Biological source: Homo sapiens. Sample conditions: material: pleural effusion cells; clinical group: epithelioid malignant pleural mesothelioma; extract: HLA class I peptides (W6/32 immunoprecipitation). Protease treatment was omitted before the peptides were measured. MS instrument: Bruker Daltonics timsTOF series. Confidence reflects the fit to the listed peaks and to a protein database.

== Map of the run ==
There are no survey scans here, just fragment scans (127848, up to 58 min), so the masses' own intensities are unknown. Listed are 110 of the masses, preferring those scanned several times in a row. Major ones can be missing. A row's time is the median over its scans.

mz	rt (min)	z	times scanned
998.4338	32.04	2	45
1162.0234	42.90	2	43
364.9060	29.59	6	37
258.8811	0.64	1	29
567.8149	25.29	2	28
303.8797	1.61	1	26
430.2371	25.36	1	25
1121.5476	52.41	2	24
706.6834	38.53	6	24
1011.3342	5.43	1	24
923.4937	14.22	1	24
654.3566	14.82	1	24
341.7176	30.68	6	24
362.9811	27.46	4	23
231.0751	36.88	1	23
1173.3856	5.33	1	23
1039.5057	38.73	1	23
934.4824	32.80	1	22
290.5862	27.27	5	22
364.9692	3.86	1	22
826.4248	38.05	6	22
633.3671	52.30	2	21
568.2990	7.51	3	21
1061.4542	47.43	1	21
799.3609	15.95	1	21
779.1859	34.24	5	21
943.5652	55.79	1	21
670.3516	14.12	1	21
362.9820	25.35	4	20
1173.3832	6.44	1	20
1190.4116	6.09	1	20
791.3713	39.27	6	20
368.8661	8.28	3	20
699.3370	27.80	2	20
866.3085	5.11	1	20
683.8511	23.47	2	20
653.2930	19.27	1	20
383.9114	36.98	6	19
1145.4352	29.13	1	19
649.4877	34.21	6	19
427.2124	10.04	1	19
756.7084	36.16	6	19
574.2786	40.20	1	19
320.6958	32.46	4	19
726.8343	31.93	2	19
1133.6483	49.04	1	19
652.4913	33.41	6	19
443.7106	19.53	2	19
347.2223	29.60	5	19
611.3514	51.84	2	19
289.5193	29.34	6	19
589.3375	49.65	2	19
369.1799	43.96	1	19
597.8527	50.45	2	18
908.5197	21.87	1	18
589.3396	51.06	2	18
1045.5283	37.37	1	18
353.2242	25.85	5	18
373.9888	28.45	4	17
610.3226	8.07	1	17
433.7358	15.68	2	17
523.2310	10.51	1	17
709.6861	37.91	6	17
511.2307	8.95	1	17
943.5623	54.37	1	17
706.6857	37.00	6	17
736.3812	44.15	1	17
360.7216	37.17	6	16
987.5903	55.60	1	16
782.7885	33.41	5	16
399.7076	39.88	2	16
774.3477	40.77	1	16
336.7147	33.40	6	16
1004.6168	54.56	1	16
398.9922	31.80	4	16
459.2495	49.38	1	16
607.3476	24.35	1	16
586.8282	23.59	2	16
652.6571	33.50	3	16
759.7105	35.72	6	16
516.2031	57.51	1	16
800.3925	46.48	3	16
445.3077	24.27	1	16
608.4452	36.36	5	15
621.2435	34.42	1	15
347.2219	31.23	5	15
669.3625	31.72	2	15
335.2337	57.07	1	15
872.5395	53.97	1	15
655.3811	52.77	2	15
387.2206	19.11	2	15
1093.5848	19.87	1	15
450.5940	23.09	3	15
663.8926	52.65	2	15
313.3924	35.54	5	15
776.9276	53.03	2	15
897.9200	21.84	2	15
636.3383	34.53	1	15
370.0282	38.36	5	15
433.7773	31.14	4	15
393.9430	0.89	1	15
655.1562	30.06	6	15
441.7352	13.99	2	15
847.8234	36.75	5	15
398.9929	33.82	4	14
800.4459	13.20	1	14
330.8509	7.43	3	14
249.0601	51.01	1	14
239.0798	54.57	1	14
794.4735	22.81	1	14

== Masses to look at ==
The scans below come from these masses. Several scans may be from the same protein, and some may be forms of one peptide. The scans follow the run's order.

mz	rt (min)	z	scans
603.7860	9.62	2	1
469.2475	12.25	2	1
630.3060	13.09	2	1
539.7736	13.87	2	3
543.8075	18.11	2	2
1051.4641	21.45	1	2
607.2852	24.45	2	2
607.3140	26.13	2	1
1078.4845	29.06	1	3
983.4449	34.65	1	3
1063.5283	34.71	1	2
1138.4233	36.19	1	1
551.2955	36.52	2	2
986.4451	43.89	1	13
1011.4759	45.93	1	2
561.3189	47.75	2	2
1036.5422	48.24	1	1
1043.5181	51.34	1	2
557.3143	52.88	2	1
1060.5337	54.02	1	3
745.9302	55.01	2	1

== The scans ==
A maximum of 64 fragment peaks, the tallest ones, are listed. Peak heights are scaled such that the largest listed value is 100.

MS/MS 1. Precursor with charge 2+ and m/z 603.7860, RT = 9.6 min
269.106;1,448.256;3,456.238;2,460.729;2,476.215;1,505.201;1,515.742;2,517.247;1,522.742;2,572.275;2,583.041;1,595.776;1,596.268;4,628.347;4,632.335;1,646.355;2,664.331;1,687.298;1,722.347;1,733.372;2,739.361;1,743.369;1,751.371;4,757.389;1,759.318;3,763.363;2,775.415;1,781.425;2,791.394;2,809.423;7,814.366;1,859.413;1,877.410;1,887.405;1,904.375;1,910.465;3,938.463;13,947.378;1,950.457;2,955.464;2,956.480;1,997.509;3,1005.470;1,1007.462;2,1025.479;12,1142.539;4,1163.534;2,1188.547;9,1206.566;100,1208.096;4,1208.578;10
Top hit: YRKPTYESY
Reliability: confident
Protein: Copper-transporting ATPase 1 (ATP7A, Q04656)
Explained peaks: 269.106 -> y2, 759.318 -> y6, 887.405 -> y7, 448.256 -> b3, 646.355 -> b5, 809.423 -> b6, 938.463 -> b7, 1025.479 -> b8, 628.347 -> b5-H2O, 791.394 -> b6-H2O, 460.729 -> b7-H2O++, 1007.462 -> b8-H2O, 781.425 -> a6, 910.465 -> a7, 997.509 -> a8, 1206.566 -> precursor

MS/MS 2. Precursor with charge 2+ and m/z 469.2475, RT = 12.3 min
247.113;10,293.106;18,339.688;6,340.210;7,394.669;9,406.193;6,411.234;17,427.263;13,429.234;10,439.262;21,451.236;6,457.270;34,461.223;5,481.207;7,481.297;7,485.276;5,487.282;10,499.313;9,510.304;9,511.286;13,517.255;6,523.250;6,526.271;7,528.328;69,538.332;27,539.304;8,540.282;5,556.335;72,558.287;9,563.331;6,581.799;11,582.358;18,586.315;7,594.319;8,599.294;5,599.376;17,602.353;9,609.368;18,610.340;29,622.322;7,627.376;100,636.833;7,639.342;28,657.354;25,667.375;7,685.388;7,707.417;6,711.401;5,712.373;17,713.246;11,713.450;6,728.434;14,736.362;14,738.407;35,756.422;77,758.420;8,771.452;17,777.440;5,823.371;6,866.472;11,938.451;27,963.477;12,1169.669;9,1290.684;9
Top hit: AGKTVVAEY
Reliability: fairly confident
Protein: Superkiller complex protein 2 (SKIC2, Q15477)
Explained peaks: 481.207 -> y4, 866.472 -> y8, 457.270 -> b5, 556.335 -> b6, 627.376 -> b7, 756.422 -> b8, 293.106 -> y2-H2O, 439.262 -> b5-H2O, 538.332 -> b6-H2O, 539.304 -> b6-NH3, 609.368 -> b7-H2O, 610.340 -> b7-NH3, 738.407 -> b8-H2O, 599.376 -> a7

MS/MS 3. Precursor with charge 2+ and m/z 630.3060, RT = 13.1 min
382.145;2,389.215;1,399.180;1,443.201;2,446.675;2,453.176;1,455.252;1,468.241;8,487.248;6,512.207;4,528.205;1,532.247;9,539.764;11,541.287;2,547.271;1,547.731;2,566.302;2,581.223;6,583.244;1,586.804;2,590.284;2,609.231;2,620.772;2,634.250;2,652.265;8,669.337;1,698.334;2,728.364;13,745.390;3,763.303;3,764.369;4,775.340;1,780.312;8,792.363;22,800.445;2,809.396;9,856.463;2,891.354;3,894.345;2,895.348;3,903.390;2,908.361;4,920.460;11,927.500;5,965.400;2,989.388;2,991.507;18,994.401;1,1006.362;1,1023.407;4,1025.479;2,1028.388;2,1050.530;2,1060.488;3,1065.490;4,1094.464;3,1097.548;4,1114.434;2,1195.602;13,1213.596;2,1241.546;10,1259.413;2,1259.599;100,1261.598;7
Top hit: RIM[+15.9949]DPYKASY
Reliability: confident
Protein: Stomatin-like protein 2, mitochondrial (STOML2, Q9UJZ1)
Explained peaks: 468.241 -> y4, 728.364 -> y6, 532.247 -> b4, 792.363 -> b6, 920.460 -> b7, 991.507 -> b8, 539.764 -> b9++, 775.340 -> b6-NH3, 856.463 -> b7-CH4SO, 927.500 -> b8-CH4SO, 487.248 -> b8-H2O++, 1060.488 -> b9-H2O, 764.369 -> a6, 1259.599 -> precursor, 389.215 -> internal PYK

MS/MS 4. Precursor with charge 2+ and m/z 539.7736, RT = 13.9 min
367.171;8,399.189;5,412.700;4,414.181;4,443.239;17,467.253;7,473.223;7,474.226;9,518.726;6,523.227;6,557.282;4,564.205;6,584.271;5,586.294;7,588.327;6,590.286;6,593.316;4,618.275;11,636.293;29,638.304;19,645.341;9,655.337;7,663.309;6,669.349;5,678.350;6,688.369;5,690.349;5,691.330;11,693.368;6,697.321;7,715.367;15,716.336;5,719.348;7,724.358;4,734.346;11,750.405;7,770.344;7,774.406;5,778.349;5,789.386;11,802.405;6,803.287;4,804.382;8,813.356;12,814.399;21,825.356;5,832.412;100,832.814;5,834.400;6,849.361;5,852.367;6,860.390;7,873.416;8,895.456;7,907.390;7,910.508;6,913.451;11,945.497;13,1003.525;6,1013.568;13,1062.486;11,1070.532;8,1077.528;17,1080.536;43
Top hit: no confident match

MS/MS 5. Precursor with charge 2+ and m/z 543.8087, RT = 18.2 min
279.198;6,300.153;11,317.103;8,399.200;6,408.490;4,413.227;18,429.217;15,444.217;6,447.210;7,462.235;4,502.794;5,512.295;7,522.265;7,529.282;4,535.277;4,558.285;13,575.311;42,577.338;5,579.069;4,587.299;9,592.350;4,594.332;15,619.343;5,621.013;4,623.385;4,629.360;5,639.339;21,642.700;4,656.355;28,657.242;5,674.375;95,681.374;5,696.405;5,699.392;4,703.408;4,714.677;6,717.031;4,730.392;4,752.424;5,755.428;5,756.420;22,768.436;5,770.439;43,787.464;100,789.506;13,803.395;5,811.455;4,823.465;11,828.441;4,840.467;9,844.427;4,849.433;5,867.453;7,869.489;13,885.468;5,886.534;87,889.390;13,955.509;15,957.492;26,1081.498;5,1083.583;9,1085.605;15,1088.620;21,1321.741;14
Top hit: AEVLVKSNNL
Reliability: confident
Protein: Histone-arginine methyltransferase CARM1 (CARM1, Q86X55)
Explained peaks: 447.210 -> y4, 575.311 -> y5, 674.375 -> y6, 787.464 -> y7, 886.534 -> y8, 300.153 -> b3, 413.227 -> b4, 512.295 -> b5, 955.509 -> b9, 429.217 -> y4-H2O, 558.285 -> y5-NH3, 656.355 -> y6-H2O, 770.439 -> y7-NH3, 869.489 -> y8-NH3, 623.385 -> b6-NH3, 823.465 -> b8-H2O, 535.277 -> precursor-NH3++, 444.217 -> internal KSNN

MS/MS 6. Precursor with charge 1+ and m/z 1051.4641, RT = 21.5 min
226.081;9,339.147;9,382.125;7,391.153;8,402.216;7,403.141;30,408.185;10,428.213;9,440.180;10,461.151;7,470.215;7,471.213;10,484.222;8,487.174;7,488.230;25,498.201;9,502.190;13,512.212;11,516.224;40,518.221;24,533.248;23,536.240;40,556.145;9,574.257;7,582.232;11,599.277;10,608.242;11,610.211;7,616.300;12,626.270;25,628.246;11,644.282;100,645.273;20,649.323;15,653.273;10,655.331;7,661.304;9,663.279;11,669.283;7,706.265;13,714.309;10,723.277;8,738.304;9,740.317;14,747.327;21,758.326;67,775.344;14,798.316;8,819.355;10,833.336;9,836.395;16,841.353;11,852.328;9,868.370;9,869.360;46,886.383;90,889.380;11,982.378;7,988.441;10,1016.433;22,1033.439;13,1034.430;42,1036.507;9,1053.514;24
Top hit: SEADLQNQF
Reliability: confident
Protein: Nucleolar protein 8 (NOL8, Q76FK4)
Explained peaks: 408.185 -> y3, 536.240 -> y4, 649.323 -> y5, 403.141 -> b4, 516.224 -> b5, 644.282 -> b6, 758.326 -> b7, 886.383 -> b8, 747.327 -> y6-NH3, 626.270 -> b6-H2O, 740.317 -> b7-H2O, 868.370 -> b8-H2O, 869.360 -> b8-NH3, 488.230 -> a5, 1033.439 -> precursor-H2O, 1034.430 -> precursor-NH3, 428.213 -> internal ADLQ, 471.213 -> internal DLQN

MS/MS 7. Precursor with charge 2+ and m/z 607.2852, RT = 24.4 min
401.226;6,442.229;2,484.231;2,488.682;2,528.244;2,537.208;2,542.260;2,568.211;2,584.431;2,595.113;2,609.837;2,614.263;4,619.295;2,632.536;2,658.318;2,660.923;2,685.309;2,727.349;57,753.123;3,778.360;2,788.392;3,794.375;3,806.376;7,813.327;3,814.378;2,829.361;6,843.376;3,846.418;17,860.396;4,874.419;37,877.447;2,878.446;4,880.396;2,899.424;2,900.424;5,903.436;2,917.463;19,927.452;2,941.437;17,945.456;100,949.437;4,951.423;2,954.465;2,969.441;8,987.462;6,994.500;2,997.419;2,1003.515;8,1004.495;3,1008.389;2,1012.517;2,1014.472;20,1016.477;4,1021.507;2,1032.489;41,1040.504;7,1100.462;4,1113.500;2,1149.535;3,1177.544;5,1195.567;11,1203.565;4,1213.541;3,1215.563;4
Top hit: IMRPNDFASY
Reliability: confident
Protein: SID1 transmembrane family member 2 (SIDT2, Q8NBJ9)
Explained peaks: 813.327 -> y7, 969.441 -> y8, 1100.462 -> y9, 401.226 -> b3, 727.349 -> b6, 874.419 -> b7, 945.456 -> b8, 1032.489 -> b9, 951.423 -> y8-H2O, 927.452 -> b8-H2O, 1014.472 -> b9-H2O, 846.418 -> a7, 917.463 -> a8, 1004.495 -> a9

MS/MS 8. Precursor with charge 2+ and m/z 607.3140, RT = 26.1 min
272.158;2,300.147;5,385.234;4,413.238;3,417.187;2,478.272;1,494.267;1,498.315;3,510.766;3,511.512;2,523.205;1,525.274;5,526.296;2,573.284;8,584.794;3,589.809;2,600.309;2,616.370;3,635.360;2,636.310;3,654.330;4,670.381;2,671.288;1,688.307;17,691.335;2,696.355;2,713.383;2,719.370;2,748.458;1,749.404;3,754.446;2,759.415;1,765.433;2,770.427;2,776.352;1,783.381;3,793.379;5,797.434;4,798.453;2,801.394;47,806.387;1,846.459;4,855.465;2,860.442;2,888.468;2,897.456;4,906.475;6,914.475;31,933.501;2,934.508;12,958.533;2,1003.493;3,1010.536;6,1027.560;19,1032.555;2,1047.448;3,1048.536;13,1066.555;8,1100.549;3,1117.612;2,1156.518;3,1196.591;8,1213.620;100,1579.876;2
Top hit: GELILDRHNF
Reliability: tentative
Runners-up: GELLLDRHNF [tentative]
Protein: Calcium-binding protein 39-like (CAB39L, Q9H9S4) (or a close relative)
Explained peaks (first sequence): 417.187 -> y3, 573.284 -> y4, 688.307 -> y5, 801.394 -> y6, 914.475 -> y7, 1027.560 -> y8, 300.147 -> b3, 413.238 -> b4, 797.434 -> b7, 934.508 -> b8, 1048.536 -> b9, 671.288 -> y5-NH3, 783.381 -> y6-H2O, 897.456 -> y7-NH3, 1010.536 -> y8-NH3, 272.158 -> a3, 1213.620 -> precursor

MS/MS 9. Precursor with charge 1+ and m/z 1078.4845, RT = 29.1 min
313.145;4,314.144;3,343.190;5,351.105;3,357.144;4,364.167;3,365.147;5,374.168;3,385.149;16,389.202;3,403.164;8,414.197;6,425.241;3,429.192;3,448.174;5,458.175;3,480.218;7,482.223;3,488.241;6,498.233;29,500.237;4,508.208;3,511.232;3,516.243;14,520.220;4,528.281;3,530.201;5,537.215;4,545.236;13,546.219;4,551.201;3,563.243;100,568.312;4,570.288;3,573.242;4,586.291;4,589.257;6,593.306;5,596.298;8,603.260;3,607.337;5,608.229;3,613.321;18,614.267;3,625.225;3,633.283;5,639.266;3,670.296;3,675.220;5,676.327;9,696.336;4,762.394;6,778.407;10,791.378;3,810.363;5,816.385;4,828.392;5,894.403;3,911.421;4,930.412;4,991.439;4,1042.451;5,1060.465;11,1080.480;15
Top hit: SPMSIPTNTM
Reliability: confident
Protein: Histone-arginine methyltransferase CARM1 (CARM1, Q86X55)
Explained peaks: 365.147 -> y3, 563.243 -> y5, 676.327 -> y6, 894.403 -> y8, 991.439 -> y9, 403.164 -> b4, 516.243 -> b5, 828.392 -> b8, 545.236 -> y5-H2O, 546.219 -> y5-NH3, 498.233 -> b5-H2O, 696.336 -> b7-H2O, 810.363 -> b8-H2O, 911.421 -> b9-H2O, 1060.465 -> precursor-H2O, 313.145 -> internal PTN, 414.197 -> internal PTNT

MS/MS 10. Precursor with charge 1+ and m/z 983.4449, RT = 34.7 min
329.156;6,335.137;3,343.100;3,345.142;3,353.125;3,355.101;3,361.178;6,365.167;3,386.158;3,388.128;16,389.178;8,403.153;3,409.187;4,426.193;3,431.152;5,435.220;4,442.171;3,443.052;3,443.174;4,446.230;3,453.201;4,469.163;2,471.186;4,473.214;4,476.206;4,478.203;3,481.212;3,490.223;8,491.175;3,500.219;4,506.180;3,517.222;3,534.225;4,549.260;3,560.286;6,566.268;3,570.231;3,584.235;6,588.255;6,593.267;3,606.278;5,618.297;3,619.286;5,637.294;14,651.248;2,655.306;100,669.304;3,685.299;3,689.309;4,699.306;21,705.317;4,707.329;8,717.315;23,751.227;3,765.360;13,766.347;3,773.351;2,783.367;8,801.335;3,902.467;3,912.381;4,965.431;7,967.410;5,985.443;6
Top hit: AEQPSGFTF
Reliability: confident
Protein: Nucleolar protein 8 (NOL8, Q76FK4)
Explained peaks: 655.306 -> y6, 783.367 -> y7, 912.381 -> y8, 329.156 -> b3, 426.193 -> b4, 570.231 -> b6, 717.315 -> b7, 453.201 -> y4-H2O, 637.294 -> y6-H2O, 765.360 -> y7-H2O, 766.347 -> y7-NH3, 409.187 -> b4-NH3, 699.306 -> b7-H2O, 801.335 -> b8-NH3, 965.431 -> precursor-H2O, 389.178 -> internal PSGF, 490.223 -> internal PSGFT

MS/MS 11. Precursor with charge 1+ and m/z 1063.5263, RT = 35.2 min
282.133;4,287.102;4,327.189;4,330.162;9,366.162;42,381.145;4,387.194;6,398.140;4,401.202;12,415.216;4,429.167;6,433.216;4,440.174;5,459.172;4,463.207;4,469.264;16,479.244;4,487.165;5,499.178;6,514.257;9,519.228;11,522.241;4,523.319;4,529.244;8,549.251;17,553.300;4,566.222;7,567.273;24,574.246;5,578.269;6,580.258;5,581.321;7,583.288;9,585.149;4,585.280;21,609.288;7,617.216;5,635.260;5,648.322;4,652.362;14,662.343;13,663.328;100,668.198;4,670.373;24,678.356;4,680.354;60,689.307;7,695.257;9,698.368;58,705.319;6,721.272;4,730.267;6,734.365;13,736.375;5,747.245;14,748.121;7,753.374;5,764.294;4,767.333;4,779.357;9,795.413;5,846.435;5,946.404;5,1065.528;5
Top hit: SELAPSLPSY
Reliability: confident
Protein: COMM domain-containing protein 2 (COMMD2, Q86X83)
Explained peaks: 366.162 -> y3, 479.244 -> y4, 663.328 -> y6, 734.365 -> y7, 330.162 -> b3, 401.202 -> b4, 585.280 -> b6, 698.368 -> b7, 795.413 -> b8, 567.273 -> b6-H2O, 680.354 -> b7-H2O, 670.373 -> a7

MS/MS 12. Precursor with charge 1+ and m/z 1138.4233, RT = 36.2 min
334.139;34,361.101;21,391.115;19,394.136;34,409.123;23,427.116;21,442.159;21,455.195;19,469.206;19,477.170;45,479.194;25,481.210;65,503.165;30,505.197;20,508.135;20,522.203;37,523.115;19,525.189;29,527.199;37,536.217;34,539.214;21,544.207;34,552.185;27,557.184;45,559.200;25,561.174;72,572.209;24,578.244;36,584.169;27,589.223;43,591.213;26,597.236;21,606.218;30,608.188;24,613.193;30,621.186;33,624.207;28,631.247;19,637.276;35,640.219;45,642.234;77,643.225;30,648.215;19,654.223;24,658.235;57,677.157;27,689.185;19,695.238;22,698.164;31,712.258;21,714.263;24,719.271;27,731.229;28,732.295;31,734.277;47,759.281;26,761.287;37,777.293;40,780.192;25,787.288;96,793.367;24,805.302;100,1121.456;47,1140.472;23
Top hit: YYDDTFPSM
Reliability: confident
Protein: Coatomer subunit zeta-2 (COPZ2, Q9P299)
Explained peaks: 334.139 -> y3, 481.210 -> y4, 442.159 -> b3, 557.184 -> b4, 658.235 -> b5, 805.302 -> b6, 640.219 -> b5-H2O, 787.288 -> b6-H2O

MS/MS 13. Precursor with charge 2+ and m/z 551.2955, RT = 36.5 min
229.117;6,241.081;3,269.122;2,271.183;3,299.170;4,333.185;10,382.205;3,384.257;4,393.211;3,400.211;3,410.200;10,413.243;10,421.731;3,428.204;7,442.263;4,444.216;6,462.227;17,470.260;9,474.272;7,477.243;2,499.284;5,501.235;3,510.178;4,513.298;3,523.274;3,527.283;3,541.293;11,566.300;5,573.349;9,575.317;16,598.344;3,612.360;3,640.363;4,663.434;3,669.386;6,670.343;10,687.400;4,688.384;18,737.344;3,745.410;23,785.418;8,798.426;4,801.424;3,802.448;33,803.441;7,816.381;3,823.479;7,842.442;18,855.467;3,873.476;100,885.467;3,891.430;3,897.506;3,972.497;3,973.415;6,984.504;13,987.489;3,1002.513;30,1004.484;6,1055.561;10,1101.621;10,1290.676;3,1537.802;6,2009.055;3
Top hit: VEAGGLLEKW
Reliability: confident
Protein: Apolipoprotein B receptor (APOBR, Q0VD83)
Explained peaks: 333.185 -> y2, 462.227 -> y3, 575.317 -> y4, 688.384 -> y5, 745.410 -> y6, 802.448 -> y7, 873.476 -> y8, 1002.513 -> y9, 229.117 -> b2, 527.283 -> b6, 640.363 -> b7, 897.506 -> b9, 444.216 -> y3-H2O, 785.418 -> y7-NH3, 393.211 -> y7-NH3++, 855.467 -> y8-H2O, 984.504 -> y9-H2O, 499.284 -> a6, 612.360 -> a7, 299.170 -> internal AGGL, 413.243 -> internal GLLE, 803.441 -> y7 13C

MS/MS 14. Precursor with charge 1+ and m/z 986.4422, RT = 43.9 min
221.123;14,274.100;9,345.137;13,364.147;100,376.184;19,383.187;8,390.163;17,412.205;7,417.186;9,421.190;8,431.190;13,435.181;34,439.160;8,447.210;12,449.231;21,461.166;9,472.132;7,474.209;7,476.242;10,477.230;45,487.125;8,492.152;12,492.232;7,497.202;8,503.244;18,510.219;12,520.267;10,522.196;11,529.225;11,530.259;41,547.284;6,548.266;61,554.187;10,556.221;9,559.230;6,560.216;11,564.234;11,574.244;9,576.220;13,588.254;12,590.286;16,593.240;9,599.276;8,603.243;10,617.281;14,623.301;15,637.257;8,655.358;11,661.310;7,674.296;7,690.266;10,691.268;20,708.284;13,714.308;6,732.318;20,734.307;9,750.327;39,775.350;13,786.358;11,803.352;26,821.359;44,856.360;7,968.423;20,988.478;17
Top hit: TFDIASDAF
Reliability: confident
Protein: Calcium-binding protein 39-like (CAB39L, Q9H9S4) (or a close relative)
Explained peaks: 510.219 -> y5, 623.301 -> y6, 364.147 -> b3, 477.230 -> b4, 548.266 -> b5, 750.327 -> b7, 821.359 -> b8, 530.259 -> b5-H2O, 617.281 -> b6-H2O, 732.318 -> b7-H2O, 803.352 -> b8-H2O, 449.231 -> a4, 520.267 -> a5, 968.423 -> precursor-H2O, 274.100 -> internal ASD, 345.137 -> internal ASDA, 376.184 -> internal FDI

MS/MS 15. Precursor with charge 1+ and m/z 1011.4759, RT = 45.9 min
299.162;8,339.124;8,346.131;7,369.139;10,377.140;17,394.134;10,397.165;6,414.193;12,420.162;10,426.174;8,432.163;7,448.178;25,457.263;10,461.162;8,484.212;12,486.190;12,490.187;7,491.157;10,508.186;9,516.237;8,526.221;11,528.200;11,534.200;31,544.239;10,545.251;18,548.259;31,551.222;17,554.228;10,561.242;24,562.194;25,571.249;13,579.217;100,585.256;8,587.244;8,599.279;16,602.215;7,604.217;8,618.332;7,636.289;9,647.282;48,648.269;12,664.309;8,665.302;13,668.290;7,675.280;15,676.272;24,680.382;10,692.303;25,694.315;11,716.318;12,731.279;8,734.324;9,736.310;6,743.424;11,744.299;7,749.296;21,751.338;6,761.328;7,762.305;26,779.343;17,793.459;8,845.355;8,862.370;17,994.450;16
Top hit: MFDNALSTL
Reliability: confident
Protein: Superkiller complex protein 2 (SKIC2, Q15477)
Explained peaks: 618.332 -> y6, 394.134 -> b3, 508.186 -> b4, 579.217 -> b5, 692.303 -> b6, 779.343 -> b7, 716.318 -> y7-NH3, 490.187 -> b4-H2O, 491.157 -> b4-NH3, 562.194 -> b5-NH3, 675.280 -> b6-NH3, 761.328 -> b7-H2O, 762.305 -> b7-NH3, 862.370 -> b8-H2O, 551.222 -> a5, 664.309 -> a6, 751.338 -> a7, 994.450 -> precursor-NH3, 377.140 -> internal FDN, 414.193 -> internal DNAL, 448.178 -> internal FDNA

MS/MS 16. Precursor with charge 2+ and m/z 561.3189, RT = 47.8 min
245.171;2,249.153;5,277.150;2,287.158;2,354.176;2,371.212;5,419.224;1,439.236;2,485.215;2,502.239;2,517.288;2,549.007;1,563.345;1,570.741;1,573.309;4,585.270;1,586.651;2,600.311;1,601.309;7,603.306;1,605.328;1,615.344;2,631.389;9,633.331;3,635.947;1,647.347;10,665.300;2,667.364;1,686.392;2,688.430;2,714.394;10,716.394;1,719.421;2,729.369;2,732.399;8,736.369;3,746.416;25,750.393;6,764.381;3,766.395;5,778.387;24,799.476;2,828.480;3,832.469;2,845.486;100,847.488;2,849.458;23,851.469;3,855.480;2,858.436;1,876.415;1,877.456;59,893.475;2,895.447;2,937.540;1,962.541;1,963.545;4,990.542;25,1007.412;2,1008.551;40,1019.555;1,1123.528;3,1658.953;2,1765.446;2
Top hit: LYVDRMVLL
Reliability: confident
Protein: SID1 transmembrane family member 2 (SIDT2, Q8NBJ9)
Explained peaks: 631.389 -> y5, 746.416 -> y6, 845.486 -> y7, 1008.551 -> y8, 277.150 -> b2, 647.347 -> b5, 778.387 -> b6, 877.456 -> b7, 439.236 -> b7++, 990.542 -> b8, 249.153 -> a2, 750.393 -> a6, 849.458 -> a7, 962.541 -> a8, 502.239 -> internal VDRM

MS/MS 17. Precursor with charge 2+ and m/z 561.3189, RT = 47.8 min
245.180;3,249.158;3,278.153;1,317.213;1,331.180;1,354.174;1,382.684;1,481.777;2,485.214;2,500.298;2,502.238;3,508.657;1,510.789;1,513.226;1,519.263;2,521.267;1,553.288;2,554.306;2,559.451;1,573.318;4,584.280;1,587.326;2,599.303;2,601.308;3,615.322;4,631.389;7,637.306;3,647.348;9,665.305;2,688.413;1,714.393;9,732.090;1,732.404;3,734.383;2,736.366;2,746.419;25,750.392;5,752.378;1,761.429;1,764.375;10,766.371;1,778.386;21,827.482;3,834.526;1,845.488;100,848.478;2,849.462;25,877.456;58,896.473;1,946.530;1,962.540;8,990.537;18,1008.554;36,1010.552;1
Same precursor as scan 16 and at about the same time. Shared peaks include that scan's b5, b6, b7, b8, y5, y6, y7 and y8.
Top hit: LYVDRMVLL
Reliability: confident
Protein: SID1 transmembrane family member 2 (SIDT2, Q8NBJ9)
Explained peaks: 631.389 -> y5, 746.419 -> y6, 845.488 -> y7, 1008.554 -> y8, 647.348 -> b5, 778.386 -> b6, 877.456 -> b7, 990.537 -> b8, 827.482 -> y7-H2O, 249.158 -> a2, 750.392 -> a6, 849.462 -> a7, 962.540 -> a8, 500.298 -> internal RMVL, 502.238 -> internal VDRM

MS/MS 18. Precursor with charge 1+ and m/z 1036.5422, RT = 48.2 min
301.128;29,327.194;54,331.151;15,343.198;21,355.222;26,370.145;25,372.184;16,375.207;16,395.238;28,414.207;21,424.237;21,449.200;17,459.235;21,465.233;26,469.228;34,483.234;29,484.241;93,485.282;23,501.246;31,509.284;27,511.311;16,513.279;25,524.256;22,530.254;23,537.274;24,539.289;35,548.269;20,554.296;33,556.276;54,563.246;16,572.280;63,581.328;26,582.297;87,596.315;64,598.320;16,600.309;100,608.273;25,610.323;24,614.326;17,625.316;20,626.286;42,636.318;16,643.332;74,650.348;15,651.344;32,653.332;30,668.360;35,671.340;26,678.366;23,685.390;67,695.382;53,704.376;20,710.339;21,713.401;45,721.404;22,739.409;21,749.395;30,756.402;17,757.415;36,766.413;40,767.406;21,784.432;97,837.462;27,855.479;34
Top hit: VINWSLAAY
Reliability: confident
Protein: SID1 transmembrane family member 2 (SIDT2, Q8NBJ9)
Explained peaks: 524.256 -> y5, 710.339 -> y6, 327.194 -> b3, 513.279 -> b4, 600.309 -> b5, 713.401 -> b6, 784.432 -> b7, 855.479 -> b8, 582.297 -> b5-H2O, 695.382 -> b6-H2O, 766.413 -> b7-H2O, 767.406 -> b7-NH3, 837.462 -> b8-H2O, 485.282 -> a4, 685.390 -> a6, 343.198 -> internal SLAA, 414.207 -> internal INW, 501.246 -> internal INWS

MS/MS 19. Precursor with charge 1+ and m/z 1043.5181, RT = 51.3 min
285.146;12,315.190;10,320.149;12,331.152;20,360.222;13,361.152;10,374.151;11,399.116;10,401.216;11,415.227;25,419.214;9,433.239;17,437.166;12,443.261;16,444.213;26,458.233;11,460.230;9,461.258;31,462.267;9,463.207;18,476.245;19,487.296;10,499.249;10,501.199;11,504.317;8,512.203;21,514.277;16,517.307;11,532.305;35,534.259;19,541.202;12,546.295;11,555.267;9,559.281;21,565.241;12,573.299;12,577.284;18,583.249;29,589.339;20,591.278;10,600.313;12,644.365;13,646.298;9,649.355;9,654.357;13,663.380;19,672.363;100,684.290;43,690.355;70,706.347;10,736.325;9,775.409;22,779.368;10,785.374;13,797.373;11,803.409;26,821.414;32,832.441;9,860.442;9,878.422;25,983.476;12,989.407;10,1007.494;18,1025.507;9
Top hit: VFITAGTMGF
Reliability: confident
Protein: Choline/ethanolamine transporter FLVCR2 (FLVCR2, Q9UPI3)
Explained peaks: 512.203 -> y5, 583.249 -> y6, 684.290 -> y7, 797.373 -> y8, 360.222 -> b3, 461.258 -> b4, 532.305 -> b5, 589.339 -> b6, 690.355 -> b7, 821.414 -> b8, 878.422 -> b9, 565.241 -> y6-H2O, 779.368 -> y8-H2O, 514.277 -> b5-H2O, 672.363 -> b7-H2O, 803.409 -> b8-H2O, 860.442 -> b9-H2O, 504.317 -> a5, 1025.507 -> precursor-H2O, 331.152 -> internal TAGT, 361.152 -> internal AGTM, 433.239 -> internal FITA, 462.267 -> b4 13C

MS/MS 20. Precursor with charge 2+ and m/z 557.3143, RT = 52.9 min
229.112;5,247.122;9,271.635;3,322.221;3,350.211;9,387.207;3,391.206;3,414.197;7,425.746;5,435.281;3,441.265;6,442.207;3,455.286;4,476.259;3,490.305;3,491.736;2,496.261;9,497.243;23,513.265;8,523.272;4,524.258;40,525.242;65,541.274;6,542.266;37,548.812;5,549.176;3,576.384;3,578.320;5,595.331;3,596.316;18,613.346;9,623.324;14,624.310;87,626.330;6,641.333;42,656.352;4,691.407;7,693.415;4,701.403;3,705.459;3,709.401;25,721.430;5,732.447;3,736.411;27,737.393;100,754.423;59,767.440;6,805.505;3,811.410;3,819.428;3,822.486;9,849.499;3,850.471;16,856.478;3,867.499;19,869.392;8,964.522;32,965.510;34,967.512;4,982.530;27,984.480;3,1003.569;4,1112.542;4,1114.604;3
Top hit: QYLHVLLDL
Reliability: confident
Protein: Symplekin (SYMPK, Q92797)
Explained peaks: 247.122 -> y2, 709.401 -> y6, 822.486 -> y7, 542.266 -> b4, 271.635 -> b4++, 641.333 -> b5, 754.423 -> b6, 867.499 -> b7, 982.530 -> b8, 229.112 -> y2-H2O, 455.286 -> y4-H2O, 691.407 -> y6-H2O, 387.207 -> b3-H2O, 524.258 -> b4-H2O, 525.242 -> b4-NH3, 623.324 -> b5-H2O, 624.310 -> b5-NH3, 736.411 -> b6-H2O, 737.393 -> b6-NH3, 849.499 -> b7-H2O, 850.471 -> b7-NH3, 425.746 -> b7-NH3++, 964.522 -> b8-H2O, 965.510 -> b8-NH3, 613.346 -> a5, 548.812 -> precursor-NH3++, 350.211 -> internal LHV, 441.265 -> internal VLLD

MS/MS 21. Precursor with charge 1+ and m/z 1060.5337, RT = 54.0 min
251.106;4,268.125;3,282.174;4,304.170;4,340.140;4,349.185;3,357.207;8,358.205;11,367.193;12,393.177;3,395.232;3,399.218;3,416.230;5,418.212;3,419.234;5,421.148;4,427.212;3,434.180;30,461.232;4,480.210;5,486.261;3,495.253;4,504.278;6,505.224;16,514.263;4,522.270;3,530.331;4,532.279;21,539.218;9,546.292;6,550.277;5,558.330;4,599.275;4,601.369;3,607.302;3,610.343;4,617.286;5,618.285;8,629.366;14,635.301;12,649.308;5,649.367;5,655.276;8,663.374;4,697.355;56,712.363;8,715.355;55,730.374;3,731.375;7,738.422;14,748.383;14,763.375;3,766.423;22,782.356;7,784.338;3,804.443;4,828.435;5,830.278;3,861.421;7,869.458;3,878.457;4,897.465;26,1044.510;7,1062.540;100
Top hit: SYIPSTVFF
Reliability: fairly confident
Protein: Thioredoxin-like protein 4B (TXNL4B, Q9NX01)
Explained peaks: 697.355 -> y6, 251.106 -> b2, 461.232 -> b4, 649.308 -> b6, 748.383 -> b7, 495.253 -> y4-H2O, 730.374 -> b7-H2O

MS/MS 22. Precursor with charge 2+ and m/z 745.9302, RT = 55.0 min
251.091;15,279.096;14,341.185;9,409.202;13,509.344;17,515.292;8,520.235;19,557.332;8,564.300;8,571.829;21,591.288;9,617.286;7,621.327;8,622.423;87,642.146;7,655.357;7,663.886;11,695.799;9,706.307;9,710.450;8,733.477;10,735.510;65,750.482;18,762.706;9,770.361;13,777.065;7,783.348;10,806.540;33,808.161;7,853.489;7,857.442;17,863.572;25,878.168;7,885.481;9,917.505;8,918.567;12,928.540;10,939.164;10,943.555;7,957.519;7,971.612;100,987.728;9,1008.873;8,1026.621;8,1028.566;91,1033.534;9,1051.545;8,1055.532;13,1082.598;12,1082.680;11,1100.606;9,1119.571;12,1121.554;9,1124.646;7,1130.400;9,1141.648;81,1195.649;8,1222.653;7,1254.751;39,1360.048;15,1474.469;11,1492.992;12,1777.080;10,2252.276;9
Top hit: DYLQPKLLGILAF
Reliability: fairly confident
Protein: Serine/threonine-protein kinase ATR (ATR, Q13535)
Explained peaks: 971.612 -> y9, 279.096 -> b2, 520.235 -> b4, 617.286 -> b5, 1028.566 -> b9, 1141.648 -> b10, 509.344 -> internal PKLLG, 622.423 -> internal PKLLGI

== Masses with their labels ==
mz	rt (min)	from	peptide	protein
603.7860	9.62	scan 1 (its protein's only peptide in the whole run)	YRKPTYESY	ATP7A (rests on one peptide)
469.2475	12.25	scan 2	AGKTVVAEY	SKIC2
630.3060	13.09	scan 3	RIM[+15.9949]DPYKASY	STOML2
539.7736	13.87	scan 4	unknown	-
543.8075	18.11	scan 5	AEVLVKSNNL	CARM1
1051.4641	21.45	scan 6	SEADLQNQF	NOL8
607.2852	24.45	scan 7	IMRPNDFASY	SIDT2
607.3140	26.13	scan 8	GELILDRHNF (I or L uncertain)	CAB39L (or a close relative)
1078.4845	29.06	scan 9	SPMSIPTNTM	CARM1
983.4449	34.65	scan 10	AEQPSGFTF	NOL8
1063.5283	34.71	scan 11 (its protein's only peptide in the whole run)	SELAPSLPSY	COMMD2 (rests on one peptide)
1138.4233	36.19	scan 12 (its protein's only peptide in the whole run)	YYDDTFPSM	COPZ2 (rests on one peptide)
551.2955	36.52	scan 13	VEAGGLLEKW	APOBR
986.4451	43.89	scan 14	TFDIASDAF	CAB39L (or a close relative)
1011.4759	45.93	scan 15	MFDNALSTL	SKIC2
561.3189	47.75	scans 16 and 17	LYVDRMVLL	SIDT2
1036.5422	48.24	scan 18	VINWSLAAY	SIDT2
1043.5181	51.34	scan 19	VFITAGTMGF	FLVCR2
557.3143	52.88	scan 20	QYLHVLLDL	SYMPK
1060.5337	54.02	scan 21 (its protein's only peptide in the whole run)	SYIPSTVFF	TXNL4B (rests on one peptide)
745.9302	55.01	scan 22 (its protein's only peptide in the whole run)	DYLQPKLLGILAF	ATR (rests on one peptide)

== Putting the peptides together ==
- Scans 2 and 15: 2 peptides of Superkiller complex protein 2 (SKIC2, Q15477). These scans cover residues 336-344 and 1095-1103 of its 1246 residues.
- Scans 5 and 9: 2 peptides of Histone-arginine methyltransferase CARM1 (CARM1, Q86X55). These scans cover residues 222-231 and 595-604 of its 608 residues.
- Scans 6 and 10: 2 peptides of Nucleolar protein 8 (NOL8, Q76FK4). These scans cover residues 20-28 and 1038-1046 of its 1167 residues.
- Scans 7, 16, 17 and 18: 3 peptides of SID1 transmembrane family member 2 (SIDT2, Q8NBJ9). These scans cover residues 684-692, 697-705 and 708-717 of its 832 residues.
- Scans 8 and 14: 2 peptides of Calcium-binding protein 39-like (CAB39L, Q9H9S4). These scans cover residues 176-184 and 233-242 of its 337 residues. Each could also come from a close relative.